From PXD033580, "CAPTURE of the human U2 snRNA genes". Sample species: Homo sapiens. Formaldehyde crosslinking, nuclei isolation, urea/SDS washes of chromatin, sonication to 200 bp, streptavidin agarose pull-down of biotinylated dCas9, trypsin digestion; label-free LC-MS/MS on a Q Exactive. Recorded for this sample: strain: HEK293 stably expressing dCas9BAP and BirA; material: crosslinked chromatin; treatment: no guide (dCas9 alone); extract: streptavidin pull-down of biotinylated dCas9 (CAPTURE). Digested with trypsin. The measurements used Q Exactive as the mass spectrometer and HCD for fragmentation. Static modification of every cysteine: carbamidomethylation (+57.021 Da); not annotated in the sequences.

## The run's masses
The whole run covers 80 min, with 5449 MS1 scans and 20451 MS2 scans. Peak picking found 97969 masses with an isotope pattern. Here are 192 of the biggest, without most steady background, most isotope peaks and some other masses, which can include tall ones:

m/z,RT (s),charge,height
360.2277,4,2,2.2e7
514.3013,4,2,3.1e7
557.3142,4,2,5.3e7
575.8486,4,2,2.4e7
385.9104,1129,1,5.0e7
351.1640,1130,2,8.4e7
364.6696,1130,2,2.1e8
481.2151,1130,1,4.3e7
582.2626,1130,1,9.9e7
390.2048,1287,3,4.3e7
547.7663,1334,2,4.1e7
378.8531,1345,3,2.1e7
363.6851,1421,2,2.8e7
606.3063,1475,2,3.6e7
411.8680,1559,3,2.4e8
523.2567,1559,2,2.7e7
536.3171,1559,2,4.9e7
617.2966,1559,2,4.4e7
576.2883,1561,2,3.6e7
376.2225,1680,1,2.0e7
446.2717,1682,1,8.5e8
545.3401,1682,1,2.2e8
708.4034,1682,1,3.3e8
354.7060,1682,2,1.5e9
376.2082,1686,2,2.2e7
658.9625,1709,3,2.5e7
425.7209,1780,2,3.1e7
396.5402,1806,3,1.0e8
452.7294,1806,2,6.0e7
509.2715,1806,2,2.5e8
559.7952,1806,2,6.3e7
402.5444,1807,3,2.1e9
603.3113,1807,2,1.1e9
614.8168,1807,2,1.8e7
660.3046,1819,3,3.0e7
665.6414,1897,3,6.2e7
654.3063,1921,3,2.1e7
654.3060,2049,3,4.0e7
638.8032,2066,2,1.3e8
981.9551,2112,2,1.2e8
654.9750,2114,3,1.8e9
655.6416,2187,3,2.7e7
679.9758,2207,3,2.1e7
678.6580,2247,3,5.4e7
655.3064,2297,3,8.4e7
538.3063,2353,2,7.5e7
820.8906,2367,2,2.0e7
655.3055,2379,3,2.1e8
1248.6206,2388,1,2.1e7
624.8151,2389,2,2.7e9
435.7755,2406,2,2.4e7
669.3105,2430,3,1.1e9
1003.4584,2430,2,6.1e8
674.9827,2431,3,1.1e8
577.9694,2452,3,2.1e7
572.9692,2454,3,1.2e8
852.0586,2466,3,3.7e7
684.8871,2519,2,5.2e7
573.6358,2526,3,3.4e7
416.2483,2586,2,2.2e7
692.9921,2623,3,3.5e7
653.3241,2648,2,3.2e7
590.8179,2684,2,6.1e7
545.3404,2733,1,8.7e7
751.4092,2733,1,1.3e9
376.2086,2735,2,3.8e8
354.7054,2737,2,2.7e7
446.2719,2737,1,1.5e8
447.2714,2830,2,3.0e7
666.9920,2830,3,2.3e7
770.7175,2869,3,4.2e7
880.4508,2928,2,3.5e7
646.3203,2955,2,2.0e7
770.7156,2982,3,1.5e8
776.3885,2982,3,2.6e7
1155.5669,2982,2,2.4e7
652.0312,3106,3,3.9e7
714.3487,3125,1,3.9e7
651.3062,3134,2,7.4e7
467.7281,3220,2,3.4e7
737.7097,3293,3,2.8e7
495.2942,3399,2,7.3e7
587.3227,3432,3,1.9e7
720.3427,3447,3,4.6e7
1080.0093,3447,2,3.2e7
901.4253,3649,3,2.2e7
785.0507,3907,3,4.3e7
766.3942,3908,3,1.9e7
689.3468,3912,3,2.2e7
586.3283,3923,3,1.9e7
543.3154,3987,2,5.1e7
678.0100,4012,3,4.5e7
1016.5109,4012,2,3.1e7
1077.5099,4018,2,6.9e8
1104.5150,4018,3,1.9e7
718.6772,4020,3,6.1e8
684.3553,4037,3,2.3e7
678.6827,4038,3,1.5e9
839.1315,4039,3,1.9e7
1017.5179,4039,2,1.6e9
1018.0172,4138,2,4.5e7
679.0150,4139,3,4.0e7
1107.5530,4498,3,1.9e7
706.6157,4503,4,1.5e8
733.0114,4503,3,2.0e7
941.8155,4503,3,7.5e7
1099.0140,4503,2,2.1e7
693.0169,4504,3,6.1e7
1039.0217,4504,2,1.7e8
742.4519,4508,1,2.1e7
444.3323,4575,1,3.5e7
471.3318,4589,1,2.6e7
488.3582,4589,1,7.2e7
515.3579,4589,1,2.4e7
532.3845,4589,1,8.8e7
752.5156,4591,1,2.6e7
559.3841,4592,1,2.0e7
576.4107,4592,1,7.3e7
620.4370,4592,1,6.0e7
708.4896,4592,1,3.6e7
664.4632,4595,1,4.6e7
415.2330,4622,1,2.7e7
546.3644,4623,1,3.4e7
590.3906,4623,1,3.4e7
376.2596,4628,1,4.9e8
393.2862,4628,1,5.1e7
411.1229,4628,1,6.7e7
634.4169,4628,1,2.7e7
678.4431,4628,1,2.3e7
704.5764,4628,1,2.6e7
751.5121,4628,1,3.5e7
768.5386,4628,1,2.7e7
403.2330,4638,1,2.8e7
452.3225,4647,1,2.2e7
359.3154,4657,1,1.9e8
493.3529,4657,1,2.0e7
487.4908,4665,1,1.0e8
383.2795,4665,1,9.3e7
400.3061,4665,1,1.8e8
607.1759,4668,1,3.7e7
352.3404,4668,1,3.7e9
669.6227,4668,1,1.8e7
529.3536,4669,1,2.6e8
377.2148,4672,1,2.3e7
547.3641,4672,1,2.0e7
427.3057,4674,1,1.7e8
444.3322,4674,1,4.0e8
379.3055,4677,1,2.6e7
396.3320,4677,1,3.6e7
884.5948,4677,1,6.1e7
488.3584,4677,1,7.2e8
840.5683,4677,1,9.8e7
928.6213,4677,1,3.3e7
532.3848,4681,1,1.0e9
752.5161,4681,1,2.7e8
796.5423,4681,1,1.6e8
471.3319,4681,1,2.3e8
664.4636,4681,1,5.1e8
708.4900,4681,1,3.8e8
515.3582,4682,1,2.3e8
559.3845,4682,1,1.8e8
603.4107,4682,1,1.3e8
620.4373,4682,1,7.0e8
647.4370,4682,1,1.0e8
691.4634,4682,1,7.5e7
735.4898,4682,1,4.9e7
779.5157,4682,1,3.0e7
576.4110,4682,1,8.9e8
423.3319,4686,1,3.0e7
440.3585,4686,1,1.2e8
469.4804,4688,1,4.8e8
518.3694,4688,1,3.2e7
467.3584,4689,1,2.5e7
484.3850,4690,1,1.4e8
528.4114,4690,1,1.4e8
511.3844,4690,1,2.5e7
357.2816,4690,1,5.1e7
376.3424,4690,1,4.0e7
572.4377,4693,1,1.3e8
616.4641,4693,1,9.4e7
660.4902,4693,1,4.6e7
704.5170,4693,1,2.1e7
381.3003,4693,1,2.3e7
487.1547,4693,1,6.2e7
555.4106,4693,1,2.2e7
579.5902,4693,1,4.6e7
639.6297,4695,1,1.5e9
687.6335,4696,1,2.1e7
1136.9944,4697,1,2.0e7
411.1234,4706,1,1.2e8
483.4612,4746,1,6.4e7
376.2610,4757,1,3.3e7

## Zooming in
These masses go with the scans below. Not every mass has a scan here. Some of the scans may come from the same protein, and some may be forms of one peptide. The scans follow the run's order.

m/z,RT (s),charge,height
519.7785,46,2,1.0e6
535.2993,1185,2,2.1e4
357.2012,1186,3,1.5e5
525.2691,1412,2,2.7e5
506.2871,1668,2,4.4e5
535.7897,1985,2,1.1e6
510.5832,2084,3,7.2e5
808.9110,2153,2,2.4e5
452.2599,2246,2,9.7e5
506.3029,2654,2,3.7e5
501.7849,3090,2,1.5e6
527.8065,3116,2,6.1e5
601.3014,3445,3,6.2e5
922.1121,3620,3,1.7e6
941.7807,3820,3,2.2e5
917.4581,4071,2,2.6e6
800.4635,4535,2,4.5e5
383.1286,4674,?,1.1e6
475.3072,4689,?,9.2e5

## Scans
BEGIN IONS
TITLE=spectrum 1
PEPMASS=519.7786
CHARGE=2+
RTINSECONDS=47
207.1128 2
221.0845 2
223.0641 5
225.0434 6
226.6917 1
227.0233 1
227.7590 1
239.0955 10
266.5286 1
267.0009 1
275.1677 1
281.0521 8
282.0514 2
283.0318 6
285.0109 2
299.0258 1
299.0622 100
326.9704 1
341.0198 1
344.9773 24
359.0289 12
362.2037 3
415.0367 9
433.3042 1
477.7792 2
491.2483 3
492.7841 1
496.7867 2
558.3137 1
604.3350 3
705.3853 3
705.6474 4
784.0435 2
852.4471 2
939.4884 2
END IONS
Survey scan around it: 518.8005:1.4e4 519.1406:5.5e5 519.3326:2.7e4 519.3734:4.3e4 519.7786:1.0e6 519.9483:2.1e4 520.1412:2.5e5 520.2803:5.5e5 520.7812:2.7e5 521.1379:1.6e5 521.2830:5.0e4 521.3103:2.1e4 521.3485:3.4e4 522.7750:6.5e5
Top candidate: VSTFEGSLAK
Match confidence: 90%
Close rivals: none close
Protein: FERM and PDZ domain-containing protein 3 (FRMPD3, Q5JV73)
Peaks accounted for:
y6 604.3350
y8 852.4471
y9 939.4884

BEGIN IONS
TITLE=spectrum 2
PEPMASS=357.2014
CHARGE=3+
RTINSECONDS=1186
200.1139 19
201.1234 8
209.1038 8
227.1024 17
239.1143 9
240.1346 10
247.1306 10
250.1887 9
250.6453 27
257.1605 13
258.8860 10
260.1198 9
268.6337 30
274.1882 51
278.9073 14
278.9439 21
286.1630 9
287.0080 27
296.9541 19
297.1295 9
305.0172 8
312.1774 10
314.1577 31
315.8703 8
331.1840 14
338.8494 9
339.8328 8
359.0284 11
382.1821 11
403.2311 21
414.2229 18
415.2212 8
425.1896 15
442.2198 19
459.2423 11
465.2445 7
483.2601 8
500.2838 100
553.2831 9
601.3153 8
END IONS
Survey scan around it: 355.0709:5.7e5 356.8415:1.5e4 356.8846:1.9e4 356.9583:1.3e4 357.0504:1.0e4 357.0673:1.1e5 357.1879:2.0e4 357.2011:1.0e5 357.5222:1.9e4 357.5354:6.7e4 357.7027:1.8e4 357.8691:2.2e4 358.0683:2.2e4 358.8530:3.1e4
Top candidate: (carb)-RNQKPEVR
Match confidence: 90%
Close rivals: none close
Protein: Large ribosomal subunit protein eL24 (RPL24, P83731)
Peaks accounted for:
b1 200.1139
int. PE 227.1024
y4++ 250.6453
y2-NH3 257.1605
y2 274.1882
a2 286.1630
b2-NH3 297.1295
b2 314.1577
y3 403.2311
a3 414.2229
b3-NH3 425.1896
b3 442.2198
y4-NH3 483.2601
y4 500.2838
b4-NH3 553.2831

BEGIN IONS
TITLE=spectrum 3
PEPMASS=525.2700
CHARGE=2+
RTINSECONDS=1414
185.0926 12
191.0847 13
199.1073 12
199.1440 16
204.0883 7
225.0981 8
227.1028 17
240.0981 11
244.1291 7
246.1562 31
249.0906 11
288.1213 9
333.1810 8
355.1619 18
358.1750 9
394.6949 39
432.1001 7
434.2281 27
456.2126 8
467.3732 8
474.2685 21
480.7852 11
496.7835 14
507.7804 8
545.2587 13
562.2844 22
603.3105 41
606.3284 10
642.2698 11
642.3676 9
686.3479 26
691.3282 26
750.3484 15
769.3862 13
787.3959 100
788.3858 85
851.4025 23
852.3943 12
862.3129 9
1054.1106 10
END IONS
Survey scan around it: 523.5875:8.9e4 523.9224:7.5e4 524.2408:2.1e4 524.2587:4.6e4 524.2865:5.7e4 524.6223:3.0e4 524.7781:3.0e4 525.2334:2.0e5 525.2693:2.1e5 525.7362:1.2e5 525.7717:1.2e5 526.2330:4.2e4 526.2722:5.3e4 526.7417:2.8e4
Top candidate: VVTM(ox)EVEAR
Match confidence: 99%
Close rivals: none close
Protein: Copine-1 (CPNE1, Q99829)
Peaks accounted for:
b2 199.1440
y2 246.1562
y3-NH3 358.1750
y4 474.2685
y5 603.3105
y6-CH4SO 686.3479
y6 750.3484
y7-CH4SO 787.3959
y7 851.4025

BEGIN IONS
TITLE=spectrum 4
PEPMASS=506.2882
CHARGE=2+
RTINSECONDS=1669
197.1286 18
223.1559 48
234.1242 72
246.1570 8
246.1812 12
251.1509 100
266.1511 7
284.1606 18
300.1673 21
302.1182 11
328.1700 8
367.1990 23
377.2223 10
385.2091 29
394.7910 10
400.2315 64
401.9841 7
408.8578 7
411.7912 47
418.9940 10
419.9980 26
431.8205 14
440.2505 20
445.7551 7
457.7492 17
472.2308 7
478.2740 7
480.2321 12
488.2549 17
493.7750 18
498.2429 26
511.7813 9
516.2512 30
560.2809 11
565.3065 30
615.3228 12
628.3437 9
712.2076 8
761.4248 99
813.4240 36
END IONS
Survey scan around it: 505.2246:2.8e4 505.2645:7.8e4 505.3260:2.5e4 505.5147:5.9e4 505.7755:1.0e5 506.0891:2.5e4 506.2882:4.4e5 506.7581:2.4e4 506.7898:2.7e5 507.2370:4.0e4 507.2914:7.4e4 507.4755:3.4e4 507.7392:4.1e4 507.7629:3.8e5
Top candidate: IHPVSTMVK
Match confidence: 99%
Close rivals: none close
Protein: L-lactate dehydrogenase B chain (LDHB, P07195)
Peaks accounted for:
a2 223.1559
y2 246.1812
b2 251.1509
int. PVS-H2O 266.1511
int. PVS 284.1606
y3 377.2223
int. PVST 385.2091
y4 478.2740
int. PVSTM 516.2512
y5 565.3065
int. PVSTMV 615.3228
y7 761.4248

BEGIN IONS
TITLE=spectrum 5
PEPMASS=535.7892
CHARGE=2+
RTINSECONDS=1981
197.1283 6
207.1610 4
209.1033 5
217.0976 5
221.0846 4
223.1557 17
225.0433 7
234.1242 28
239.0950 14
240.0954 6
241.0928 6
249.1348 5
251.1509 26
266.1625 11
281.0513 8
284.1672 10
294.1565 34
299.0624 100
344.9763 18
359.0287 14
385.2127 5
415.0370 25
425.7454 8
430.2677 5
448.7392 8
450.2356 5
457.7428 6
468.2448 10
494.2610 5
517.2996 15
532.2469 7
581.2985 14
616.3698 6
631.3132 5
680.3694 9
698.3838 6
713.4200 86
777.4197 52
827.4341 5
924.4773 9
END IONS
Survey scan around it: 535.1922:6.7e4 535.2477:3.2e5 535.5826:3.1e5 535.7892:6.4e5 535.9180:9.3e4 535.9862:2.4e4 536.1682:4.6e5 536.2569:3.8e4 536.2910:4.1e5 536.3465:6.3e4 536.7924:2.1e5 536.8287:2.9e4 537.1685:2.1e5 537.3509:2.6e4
Top candidate: (carb)-IHPVSTM(ox)VK
Match confidence: 85%
Close rivals: none close
Protein: L-lactate dehydrogenase B chain (LDHB, P07195)
Peaks accounted for:
a2 266.1625
b2 294.1565
y8-CH4SO++ 425.7454
y4-CH4SO 430.2677
y8-H2O++ 448.7392
y8++ 457.7428
y4 494.2610
y5-CH4SO 517.2996
int. PVSTM(ox) 532.2469
y5 581.2985
y6-CH4SO 616.3698
int. PVSTM(ox)V 631.3132
y6 680.3694
y7-CH4SO 713.4200
y7 777.4197

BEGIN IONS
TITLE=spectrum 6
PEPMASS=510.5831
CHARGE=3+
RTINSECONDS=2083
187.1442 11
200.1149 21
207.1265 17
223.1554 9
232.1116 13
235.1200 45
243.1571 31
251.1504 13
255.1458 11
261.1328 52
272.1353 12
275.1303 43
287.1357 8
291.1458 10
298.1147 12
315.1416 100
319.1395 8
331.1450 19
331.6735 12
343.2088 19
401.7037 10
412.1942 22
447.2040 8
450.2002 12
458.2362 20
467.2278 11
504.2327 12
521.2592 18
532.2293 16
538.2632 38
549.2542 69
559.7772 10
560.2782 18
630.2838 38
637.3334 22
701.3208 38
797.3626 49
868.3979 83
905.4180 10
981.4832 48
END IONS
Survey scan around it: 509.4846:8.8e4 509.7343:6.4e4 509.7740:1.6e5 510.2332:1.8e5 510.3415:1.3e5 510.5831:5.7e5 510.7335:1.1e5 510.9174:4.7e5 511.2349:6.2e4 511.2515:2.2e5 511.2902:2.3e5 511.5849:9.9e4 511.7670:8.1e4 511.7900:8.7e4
Top candidate: (carb)-RDPHLACVAYER
Match confidence: 85%
Close rivals: none close
Protein: Clathrin heavy chain 1 (CLTC, Q00610) (or a close relative)
Peaks accounted for:
b1 200.1149
int. PH-CO 207.1265
int. HL-CO 223.1554
int. PH 235.1200
int. HL 251.1504
b4++ 275.1303
y2-NH3 287.1357
b2-NH3 298.1147
b2 315.1416
int. ACV 331.1450
b5++ 331.6735
b3 412.1942
b7++ 447.2040
y3-NH3 450.2002
y3 467.2278
a4 521.2592
b4-NH3 532.2293
y4 538.2632
b4 549.2542
y9++ 559.7772
y5 637.3334
y6 797.3626
y7 868.3979
y8 981.4832

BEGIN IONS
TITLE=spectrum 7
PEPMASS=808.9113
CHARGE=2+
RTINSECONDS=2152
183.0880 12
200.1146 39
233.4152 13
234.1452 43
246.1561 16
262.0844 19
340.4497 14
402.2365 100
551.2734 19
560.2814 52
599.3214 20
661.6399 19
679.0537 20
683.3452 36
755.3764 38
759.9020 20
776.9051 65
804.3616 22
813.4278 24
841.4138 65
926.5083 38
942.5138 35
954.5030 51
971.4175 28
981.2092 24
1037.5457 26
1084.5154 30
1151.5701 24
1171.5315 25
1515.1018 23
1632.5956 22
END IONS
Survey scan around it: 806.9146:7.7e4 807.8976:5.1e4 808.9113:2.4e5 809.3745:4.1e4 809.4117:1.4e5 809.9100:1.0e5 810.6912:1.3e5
Top candidate: (carb)-RPISADSAIM(ox)NPASK
Match confidence: 80%
Close rivals: none close
Protein: Clathrin heavy chain 1 (CLTC, Q00610), if the peptide is right
Peaks accounted for:
b1 200.1146
y2 234.1452
y4 402.2365
b10++ 551.2734
b6 683.3452
precursor-CH4SO++ 776.9051
a8 813.4278
b8 841.4138
a9 926.5083
b9 954.5030
b10-CH4SO 1037.5457
b10-NH3 1084.5154

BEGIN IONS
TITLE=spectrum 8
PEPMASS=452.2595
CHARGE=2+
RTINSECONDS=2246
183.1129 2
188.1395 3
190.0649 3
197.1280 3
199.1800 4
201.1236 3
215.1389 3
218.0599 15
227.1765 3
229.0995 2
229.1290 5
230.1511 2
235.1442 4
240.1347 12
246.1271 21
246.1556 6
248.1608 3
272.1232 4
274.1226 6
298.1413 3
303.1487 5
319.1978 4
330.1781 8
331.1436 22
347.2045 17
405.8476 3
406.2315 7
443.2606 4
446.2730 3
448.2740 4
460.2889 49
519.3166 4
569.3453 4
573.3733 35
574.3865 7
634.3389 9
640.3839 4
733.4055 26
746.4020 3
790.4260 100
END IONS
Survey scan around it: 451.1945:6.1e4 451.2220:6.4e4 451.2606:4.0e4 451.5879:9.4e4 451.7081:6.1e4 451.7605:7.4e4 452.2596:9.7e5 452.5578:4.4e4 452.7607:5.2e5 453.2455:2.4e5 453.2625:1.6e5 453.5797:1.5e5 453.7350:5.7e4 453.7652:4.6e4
Top candidate: IGCIITAR
Match confidence: 99%
Close rivals: none close
Protein: Aminoacyl tRNA synthase complex-interacting multifunctional protein 1 (AIMP1, Q12904)
Peaks accounted for:
int. GC-CO 190.0649
int. IT-H2O 197.1280
int. II-CO 199.1800
int. IT 215.1389
int. GC 218.0599
int. II 227.1765
y2-NH3 229.1290
int. CI-CO 246.1271
y2 246.1556
int. CI 274.1226
a3 303.1487
y3-NH3 330.1781
b3 331.1436
y3 347.2045
y4 460.2889
y5 573.3733
y6 733.4055
y7 790.4260

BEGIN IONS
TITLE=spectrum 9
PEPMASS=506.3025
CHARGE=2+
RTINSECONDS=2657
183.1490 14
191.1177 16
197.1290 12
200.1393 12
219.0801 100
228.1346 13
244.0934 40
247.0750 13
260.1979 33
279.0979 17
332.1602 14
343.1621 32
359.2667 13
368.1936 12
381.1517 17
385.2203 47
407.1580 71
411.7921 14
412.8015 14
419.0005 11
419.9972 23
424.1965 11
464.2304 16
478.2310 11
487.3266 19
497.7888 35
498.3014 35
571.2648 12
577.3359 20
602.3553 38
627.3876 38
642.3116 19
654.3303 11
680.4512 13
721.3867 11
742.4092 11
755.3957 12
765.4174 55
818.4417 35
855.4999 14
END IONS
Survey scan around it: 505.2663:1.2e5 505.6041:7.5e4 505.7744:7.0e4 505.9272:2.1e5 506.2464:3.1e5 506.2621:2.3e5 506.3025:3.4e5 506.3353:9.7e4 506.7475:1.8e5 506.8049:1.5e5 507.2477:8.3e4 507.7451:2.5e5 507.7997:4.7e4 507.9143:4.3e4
Top candidate: RLDLPIER
Match confidence: 99%
Close rivals: none close
Protein: CTP synthase 1 (CTPS1, P17812)
Peaks accounted for:
b3-NH3 368.1936
b3 385.2203
precursor-NH3++ 497.7888
b4 498.3014
b5-H2O 577.3359
y5 627.3876
y6 742.4092
y7 855.4999

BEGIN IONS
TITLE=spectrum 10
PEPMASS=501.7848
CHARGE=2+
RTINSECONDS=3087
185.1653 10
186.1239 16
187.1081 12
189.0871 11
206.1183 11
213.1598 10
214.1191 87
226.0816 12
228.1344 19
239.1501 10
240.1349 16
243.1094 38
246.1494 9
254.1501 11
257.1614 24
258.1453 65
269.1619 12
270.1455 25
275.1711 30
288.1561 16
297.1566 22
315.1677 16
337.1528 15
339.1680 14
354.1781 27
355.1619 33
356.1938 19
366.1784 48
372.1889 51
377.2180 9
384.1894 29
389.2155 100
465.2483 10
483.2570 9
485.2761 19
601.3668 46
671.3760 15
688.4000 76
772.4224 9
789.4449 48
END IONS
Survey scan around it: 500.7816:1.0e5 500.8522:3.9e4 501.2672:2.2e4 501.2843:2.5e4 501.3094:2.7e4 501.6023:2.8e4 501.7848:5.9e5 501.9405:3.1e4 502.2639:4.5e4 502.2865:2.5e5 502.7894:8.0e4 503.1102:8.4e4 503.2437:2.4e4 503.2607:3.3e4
Top candidate: (carb)-GLTSVINQK
Match confidence: 90%
Close rivals: none close
Protein: L-lactate dehydrogenase B chain (LDHB, P07195)
Peaks accounted for:
int. VI-CO 185.1653
a2 186.1239
int. SV 187.1081
int. TS 189.0871
int. VI 213.1598
b2 214.1191
int. IN 228.1344
int. NQ 243.1094
y2-H2O 257.1614
y2-NH3 258.1453
int. TSV-H2O 270.1455
y2 275.1711
int. TSV 288.1561
b3-H2O 297.1566
b3 315.1677
int. INQ 356.1938
y3-NH3 372.1889
b4-H2O 384.1894
y3 389.2155
b5-H2O 483.2570
y4-NH3 485.2761
y5 601.3668
y6-NH3 671.3760
y6 688.4000
y7-NH3 772.4224
y7 789.4449

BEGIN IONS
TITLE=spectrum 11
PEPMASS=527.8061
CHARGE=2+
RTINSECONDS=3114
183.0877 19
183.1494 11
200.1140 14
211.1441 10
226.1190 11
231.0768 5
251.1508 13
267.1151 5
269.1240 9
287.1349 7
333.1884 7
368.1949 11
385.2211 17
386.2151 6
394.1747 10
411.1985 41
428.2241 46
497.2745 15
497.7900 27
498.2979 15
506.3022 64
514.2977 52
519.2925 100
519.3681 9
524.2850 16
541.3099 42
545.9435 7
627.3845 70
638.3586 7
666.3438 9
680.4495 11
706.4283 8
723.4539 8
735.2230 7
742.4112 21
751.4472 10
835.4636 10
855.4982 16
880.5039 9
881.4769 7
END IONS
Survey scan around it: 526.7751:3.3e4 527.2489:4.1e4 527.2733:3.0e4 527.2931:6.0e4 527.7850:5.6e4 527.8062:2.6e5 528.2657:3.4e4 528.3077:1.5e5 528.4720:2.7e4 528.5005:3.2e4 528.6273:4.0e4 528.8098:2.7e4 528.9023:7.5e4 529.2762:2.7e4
Against scan 9, the neutral mass is about 43.01 Da heavier. Shared peaks include that scan's y5, y6 and y7. Shifted by that mass: that scan's b3 to 428.2241, b4 to 541.3099.
Top candidate: (carb)-RLDLPIER
Match confidence: 85%
Close rivals: none close
Protein: CTP synthase 1 (CTPS1, P17812)
Peaks accounted for:
int. LP-CO 183.1494
b1 200.1140
int. LP 211.1441
y2-NH3 287.1349
b3-NH3 411.1985
b3 428.2241
y4-NH3 497.2745
y4 514.2977
precursor-NH3++ 519.2925
b4-NH3 524.2850
b4 541.3099
y5 627.3845
b5 638.3586
a6 723.4539
y6 742.4112
b6 751.4472
y7 855.4982
b7 880.5039

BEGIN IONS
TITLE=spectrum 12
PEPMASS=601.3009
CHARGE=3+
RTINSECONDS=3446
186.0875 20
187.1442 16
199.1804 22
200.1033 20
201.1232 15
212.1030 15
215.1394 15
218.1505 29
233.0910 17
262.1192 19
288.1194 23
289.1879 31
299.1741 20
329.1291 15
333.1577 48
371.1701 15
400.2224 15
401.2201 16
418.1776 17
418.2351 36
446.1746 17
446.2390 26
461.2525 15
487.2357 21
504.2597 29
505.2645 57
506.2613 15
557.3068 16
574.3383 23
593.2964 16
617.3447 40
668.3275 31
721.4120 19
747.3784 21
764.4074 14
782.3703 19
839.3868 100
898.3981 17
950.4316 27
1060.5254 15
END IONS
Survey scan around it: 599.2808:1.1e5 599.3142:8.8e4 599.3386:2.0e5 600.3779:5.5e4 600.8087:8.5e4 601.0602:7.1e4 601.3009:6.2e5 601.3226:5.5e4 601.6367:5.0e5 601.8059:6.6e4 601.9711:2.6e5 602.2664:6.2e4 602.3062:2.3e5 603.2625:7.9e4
Top candidate: (carb)-KFNALFAQGNYSEAAK
Match confidence: 85%
Close rivals: none close
Protein: Clathrin heavy chain 1 (CLTC, Q00610)
Peaks accounted for:
int. NA 186.0875
int. AQ 200.1033
y2-NH3 201.1232
y2 218.1505
int. FN 262.1192
int. SEA 288.1194
y3 289.1879
int. NAL 299.1741
int. FNA 333.1577
int. AQGN 371.1701
y4-H2O 400.2224
y4 418.2351
int. FNAL 446.2390
b4-NH3 487.2357
b4 504.2597
y5 505.2645
b5 617.3447
y6 668.3275
b6-NH3 747.3784
b6 764.4074
y7 782.3703
y8 839.3868
y9-NH3 950.4316

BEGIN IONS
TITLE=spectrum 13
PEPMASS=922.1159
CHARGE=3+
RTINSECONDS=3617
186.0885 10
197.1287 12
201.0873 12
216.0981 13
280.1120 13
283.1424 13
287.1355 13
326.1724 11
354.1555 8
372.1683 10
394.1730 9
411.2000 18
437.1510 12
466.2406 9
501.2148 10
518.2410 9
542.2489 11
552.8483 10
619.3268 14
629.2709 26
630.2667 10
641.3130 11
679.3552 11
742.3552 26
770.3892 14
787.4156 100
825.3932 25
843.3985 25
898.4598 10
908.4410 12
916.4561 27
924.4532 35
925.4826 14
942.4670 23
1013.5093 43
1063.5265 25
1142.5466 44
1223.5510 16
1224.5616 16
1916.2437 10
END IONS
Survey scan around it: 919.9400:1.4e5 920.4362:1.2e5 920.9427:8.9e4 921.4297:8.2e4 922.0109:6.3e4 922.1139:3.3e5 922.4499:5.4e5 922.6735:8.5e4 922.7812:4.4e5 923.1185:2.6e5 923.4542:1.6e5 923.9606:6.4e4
Top candidate: AYHEQLTVAEITNACFEPANQMVK
Match confidence: 99%
Close rivals: none close
Protein: Tubulin alpha-1C chain (TUBA1C, Q9BQE3)
Peaks accounted for:
int. NA 186.0885
int. AE 201.0873
int. TN 216.0981
int. PAN 283.1424
int. TNA 287.1355
b3-H2O 354.1555
b3 372.1683
int. PANQ 411.2000
int. CFE 437.1510
b4 501.2148
y5 619.3268
b5 629.2709
int. PANQMV 641.3130
b6 742.3552
y7-NH3 770.3892
y7 787.4156
b7-H2O 825.3932
b7 843.3985
y8-H2O 898.4598
y8 916.4561
b8-H2O 924.4532
b8 942.4670
b9 1013.5093
y9 1063.5265
b10 1142.5466
y10 1223.5510
y10 iso1 1224.5616

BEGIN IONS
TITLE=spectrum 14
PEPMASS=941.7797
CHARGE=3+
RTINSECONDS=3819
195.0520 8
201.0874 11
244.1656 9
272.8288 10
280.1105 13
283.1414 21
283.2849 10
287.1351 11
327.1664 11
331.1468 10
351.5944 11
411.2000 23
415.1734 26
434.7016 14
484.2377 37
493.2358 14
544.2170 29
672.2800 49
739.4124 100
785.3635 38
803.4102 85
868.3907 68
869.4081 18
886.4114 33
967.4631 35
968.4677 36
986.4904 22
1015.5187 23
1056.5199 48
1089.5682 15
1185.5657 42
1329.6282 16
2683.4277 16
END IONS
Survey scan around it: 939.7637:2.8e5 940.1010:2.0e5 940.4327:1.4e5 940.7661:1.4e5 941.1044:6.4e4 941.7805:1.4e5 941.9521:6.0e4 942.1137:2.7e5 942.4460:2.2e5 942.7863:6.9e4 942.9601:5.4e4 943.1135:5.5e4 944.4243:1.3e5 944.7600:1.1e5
Top candidate: (carb)-AYHEQLTVAEITNACFEPANQM(ox)VK
Match confidence: 40%
Close rivals: none close
Protein: Tubulin alpha-1C chain (TUBA1C, Q9BQE3), if the peptide is right
Peaks accounted for:
int. AE 201.0874
int. PAN 283.1414
int. TNA 287.1351
int. PANQ 411.2000
b3 415.1734
b7-H2O++ 434.7016
b8-H2O++ 484.2377
b8++ 493.2358
b4 544.2170
b5 672.2800
y7-CH4SO 739.4124
b6 785.3635
y7 803.4102
b7-H2O 868.3907
b7 886.4114
b8-H2O 967.4631
b8-NH3 968.4677
b9 1056.5199
b10 1185.5657

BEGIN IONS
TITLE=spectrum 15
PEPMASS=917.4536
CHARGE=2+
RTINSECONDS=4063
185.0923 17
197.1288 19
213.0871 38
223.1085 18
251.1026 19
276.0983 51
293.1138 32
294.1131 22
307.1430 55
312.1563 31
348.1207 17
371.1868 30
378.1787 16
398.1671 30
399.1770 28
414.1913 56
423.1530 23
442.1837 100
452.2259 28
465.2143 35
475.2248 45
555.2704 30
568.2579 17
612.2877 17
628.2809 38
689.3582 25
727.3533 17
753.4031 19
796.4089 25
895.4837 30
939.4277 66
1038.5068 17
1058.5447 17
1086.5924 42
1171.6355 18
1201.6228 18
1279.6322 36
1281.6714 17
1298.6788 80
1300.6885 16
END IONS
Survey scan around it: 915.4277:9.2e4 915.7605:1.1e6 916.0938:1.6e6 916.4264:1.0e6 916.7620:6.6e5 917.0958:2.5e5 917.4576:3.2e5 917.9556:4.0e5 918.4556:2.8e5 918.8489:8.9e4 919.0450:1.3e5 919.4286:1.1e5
Top candidate: (carb)-GFGHIGIAVPDVYSACK
Match confidence: 70%
Close rivals: none close
Protein: Lactoylglutathione lyase (GLO1, Q04760), if the peptide is right
Peaks accounted for:
y2 307.1430
int. VPD 312.1563
y3 378.1787
a4 414.1913
b4 442.1837
y4 465.2143
b5 555.2704
b6 612.2877
y5 628.2809
y6 727.3533
b8 796.4089
b9 895.4837
y8 939.4277
y9 1038.5068
y12 1279.6322

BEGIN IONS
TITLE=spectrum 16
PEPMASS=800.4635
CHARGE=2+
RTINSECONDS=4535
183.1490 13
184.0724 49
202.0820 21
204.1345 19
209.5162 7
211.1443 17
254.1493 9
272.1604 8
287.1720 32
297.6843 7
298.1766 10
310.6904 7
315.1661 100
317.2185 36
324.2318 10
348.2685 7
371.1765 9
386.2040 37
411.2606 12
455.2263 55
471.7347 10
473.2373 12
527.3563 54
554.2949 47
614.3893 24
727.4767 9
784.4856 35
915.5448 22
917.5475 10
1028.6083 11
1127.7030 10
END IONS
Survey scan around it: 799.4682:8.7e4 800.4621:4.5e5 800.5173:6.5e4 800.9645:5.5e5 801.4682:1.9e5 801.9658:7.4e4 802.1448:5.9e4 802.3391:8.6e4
Top candidate: (carb)-SALASVIMGLSPILGK
Match confidence: 90%
Close rivals: none close
Protein: Serine/threonine-protein phosphatase 2A 65 kDa regulatory subunit A alpha isoform (PPP2R1A, P30153)
Peaks accounted for:
int. PI-CO 183.1490
b2-H2O 184.0724
b2 202.0820
y2 204.1345
int. PI 211.1443
int. LAS-H2O 254.1493
int. LAS 272.1604
a3 287.1720
int. LSP 298.1766
b3 315.1661
y3 317.2185
b4 386.2040
int. LSPI 411.2606
b5-H2O 455.2263
b5 473.2373
y5 527.3563
b6-H2O 554.2949
y6 614.3893
y7 727.4767
y8 784.4856
y9 915.5448
y10 1028.6083
y11 1127.7030

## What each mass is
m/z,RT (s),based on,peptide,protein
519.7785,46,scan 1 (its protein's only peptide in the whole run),VSTFEGSLAK,FRMPD3 (rests on one peptide)
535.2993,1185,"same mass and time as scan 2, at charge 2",(carb)-RNQKPEVR,RPL24
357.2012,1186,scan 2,(carb)-RNQKPEVR,RPL24
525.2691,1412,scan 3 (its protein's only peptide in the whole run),VVTM(ox)EVEAR,CPNE1 (rests on one peptide)
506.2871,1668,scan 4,IHPVSTMVK,LDHB
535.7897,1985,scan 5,(carb)-IHPVSTM(ox)VK,LDHB
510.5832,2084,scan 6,(carb)-RDPHLACVAYER,CLTC (or a close relative)
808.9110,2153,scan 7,(carb)-RPISADSAIM(ox)NPASK (uncertain),"CLTC, if the peptide is right"
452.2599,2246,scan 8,IGCIITAR,AIMP1
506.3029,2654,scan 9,RLDLPIER,CTPS1
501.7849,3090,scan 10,(carb)-GLTSVINQK,LDHB
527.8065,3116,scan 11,(carb)-RLDLPIER,CTPS1
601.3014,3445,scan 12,(carb)-KFNALFAQGNYSEAAK,CLTC
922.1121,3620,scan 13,AYHEQLTVAEITNACFEPANQMVK,TUBA1C
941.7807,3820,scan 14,(carb)-AYHEQLTVAEITNACFEPANQM(ox)VK (only a guess),"TUBA1C, if the peptide is right"
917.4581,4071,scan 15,(carb)-GFGHIGIAVPDVYSACK (uncertain),"GLO1, if the peptide is right"
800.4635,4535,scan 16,(carb)-SALASVIMGLSPILGK,PPP2R1A
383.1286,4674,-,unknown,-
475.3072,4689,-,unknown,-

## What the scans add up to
- Scans 4, 5 and 10: 2 peptides of L-lactate dehydrogenase B chain (LDHB, P07195). These scans cover residues 271-279 and 300-308 of its 334 residues.
- Scans 6 and 12: 2 peptides of Clathrin heavy chain 1 (CLTC, Q00610). These scans cover residues 367-382 and 912-923 of its 1675 residues. 1 of the peptides could also come from a close relative. Scan 7 may belong here too.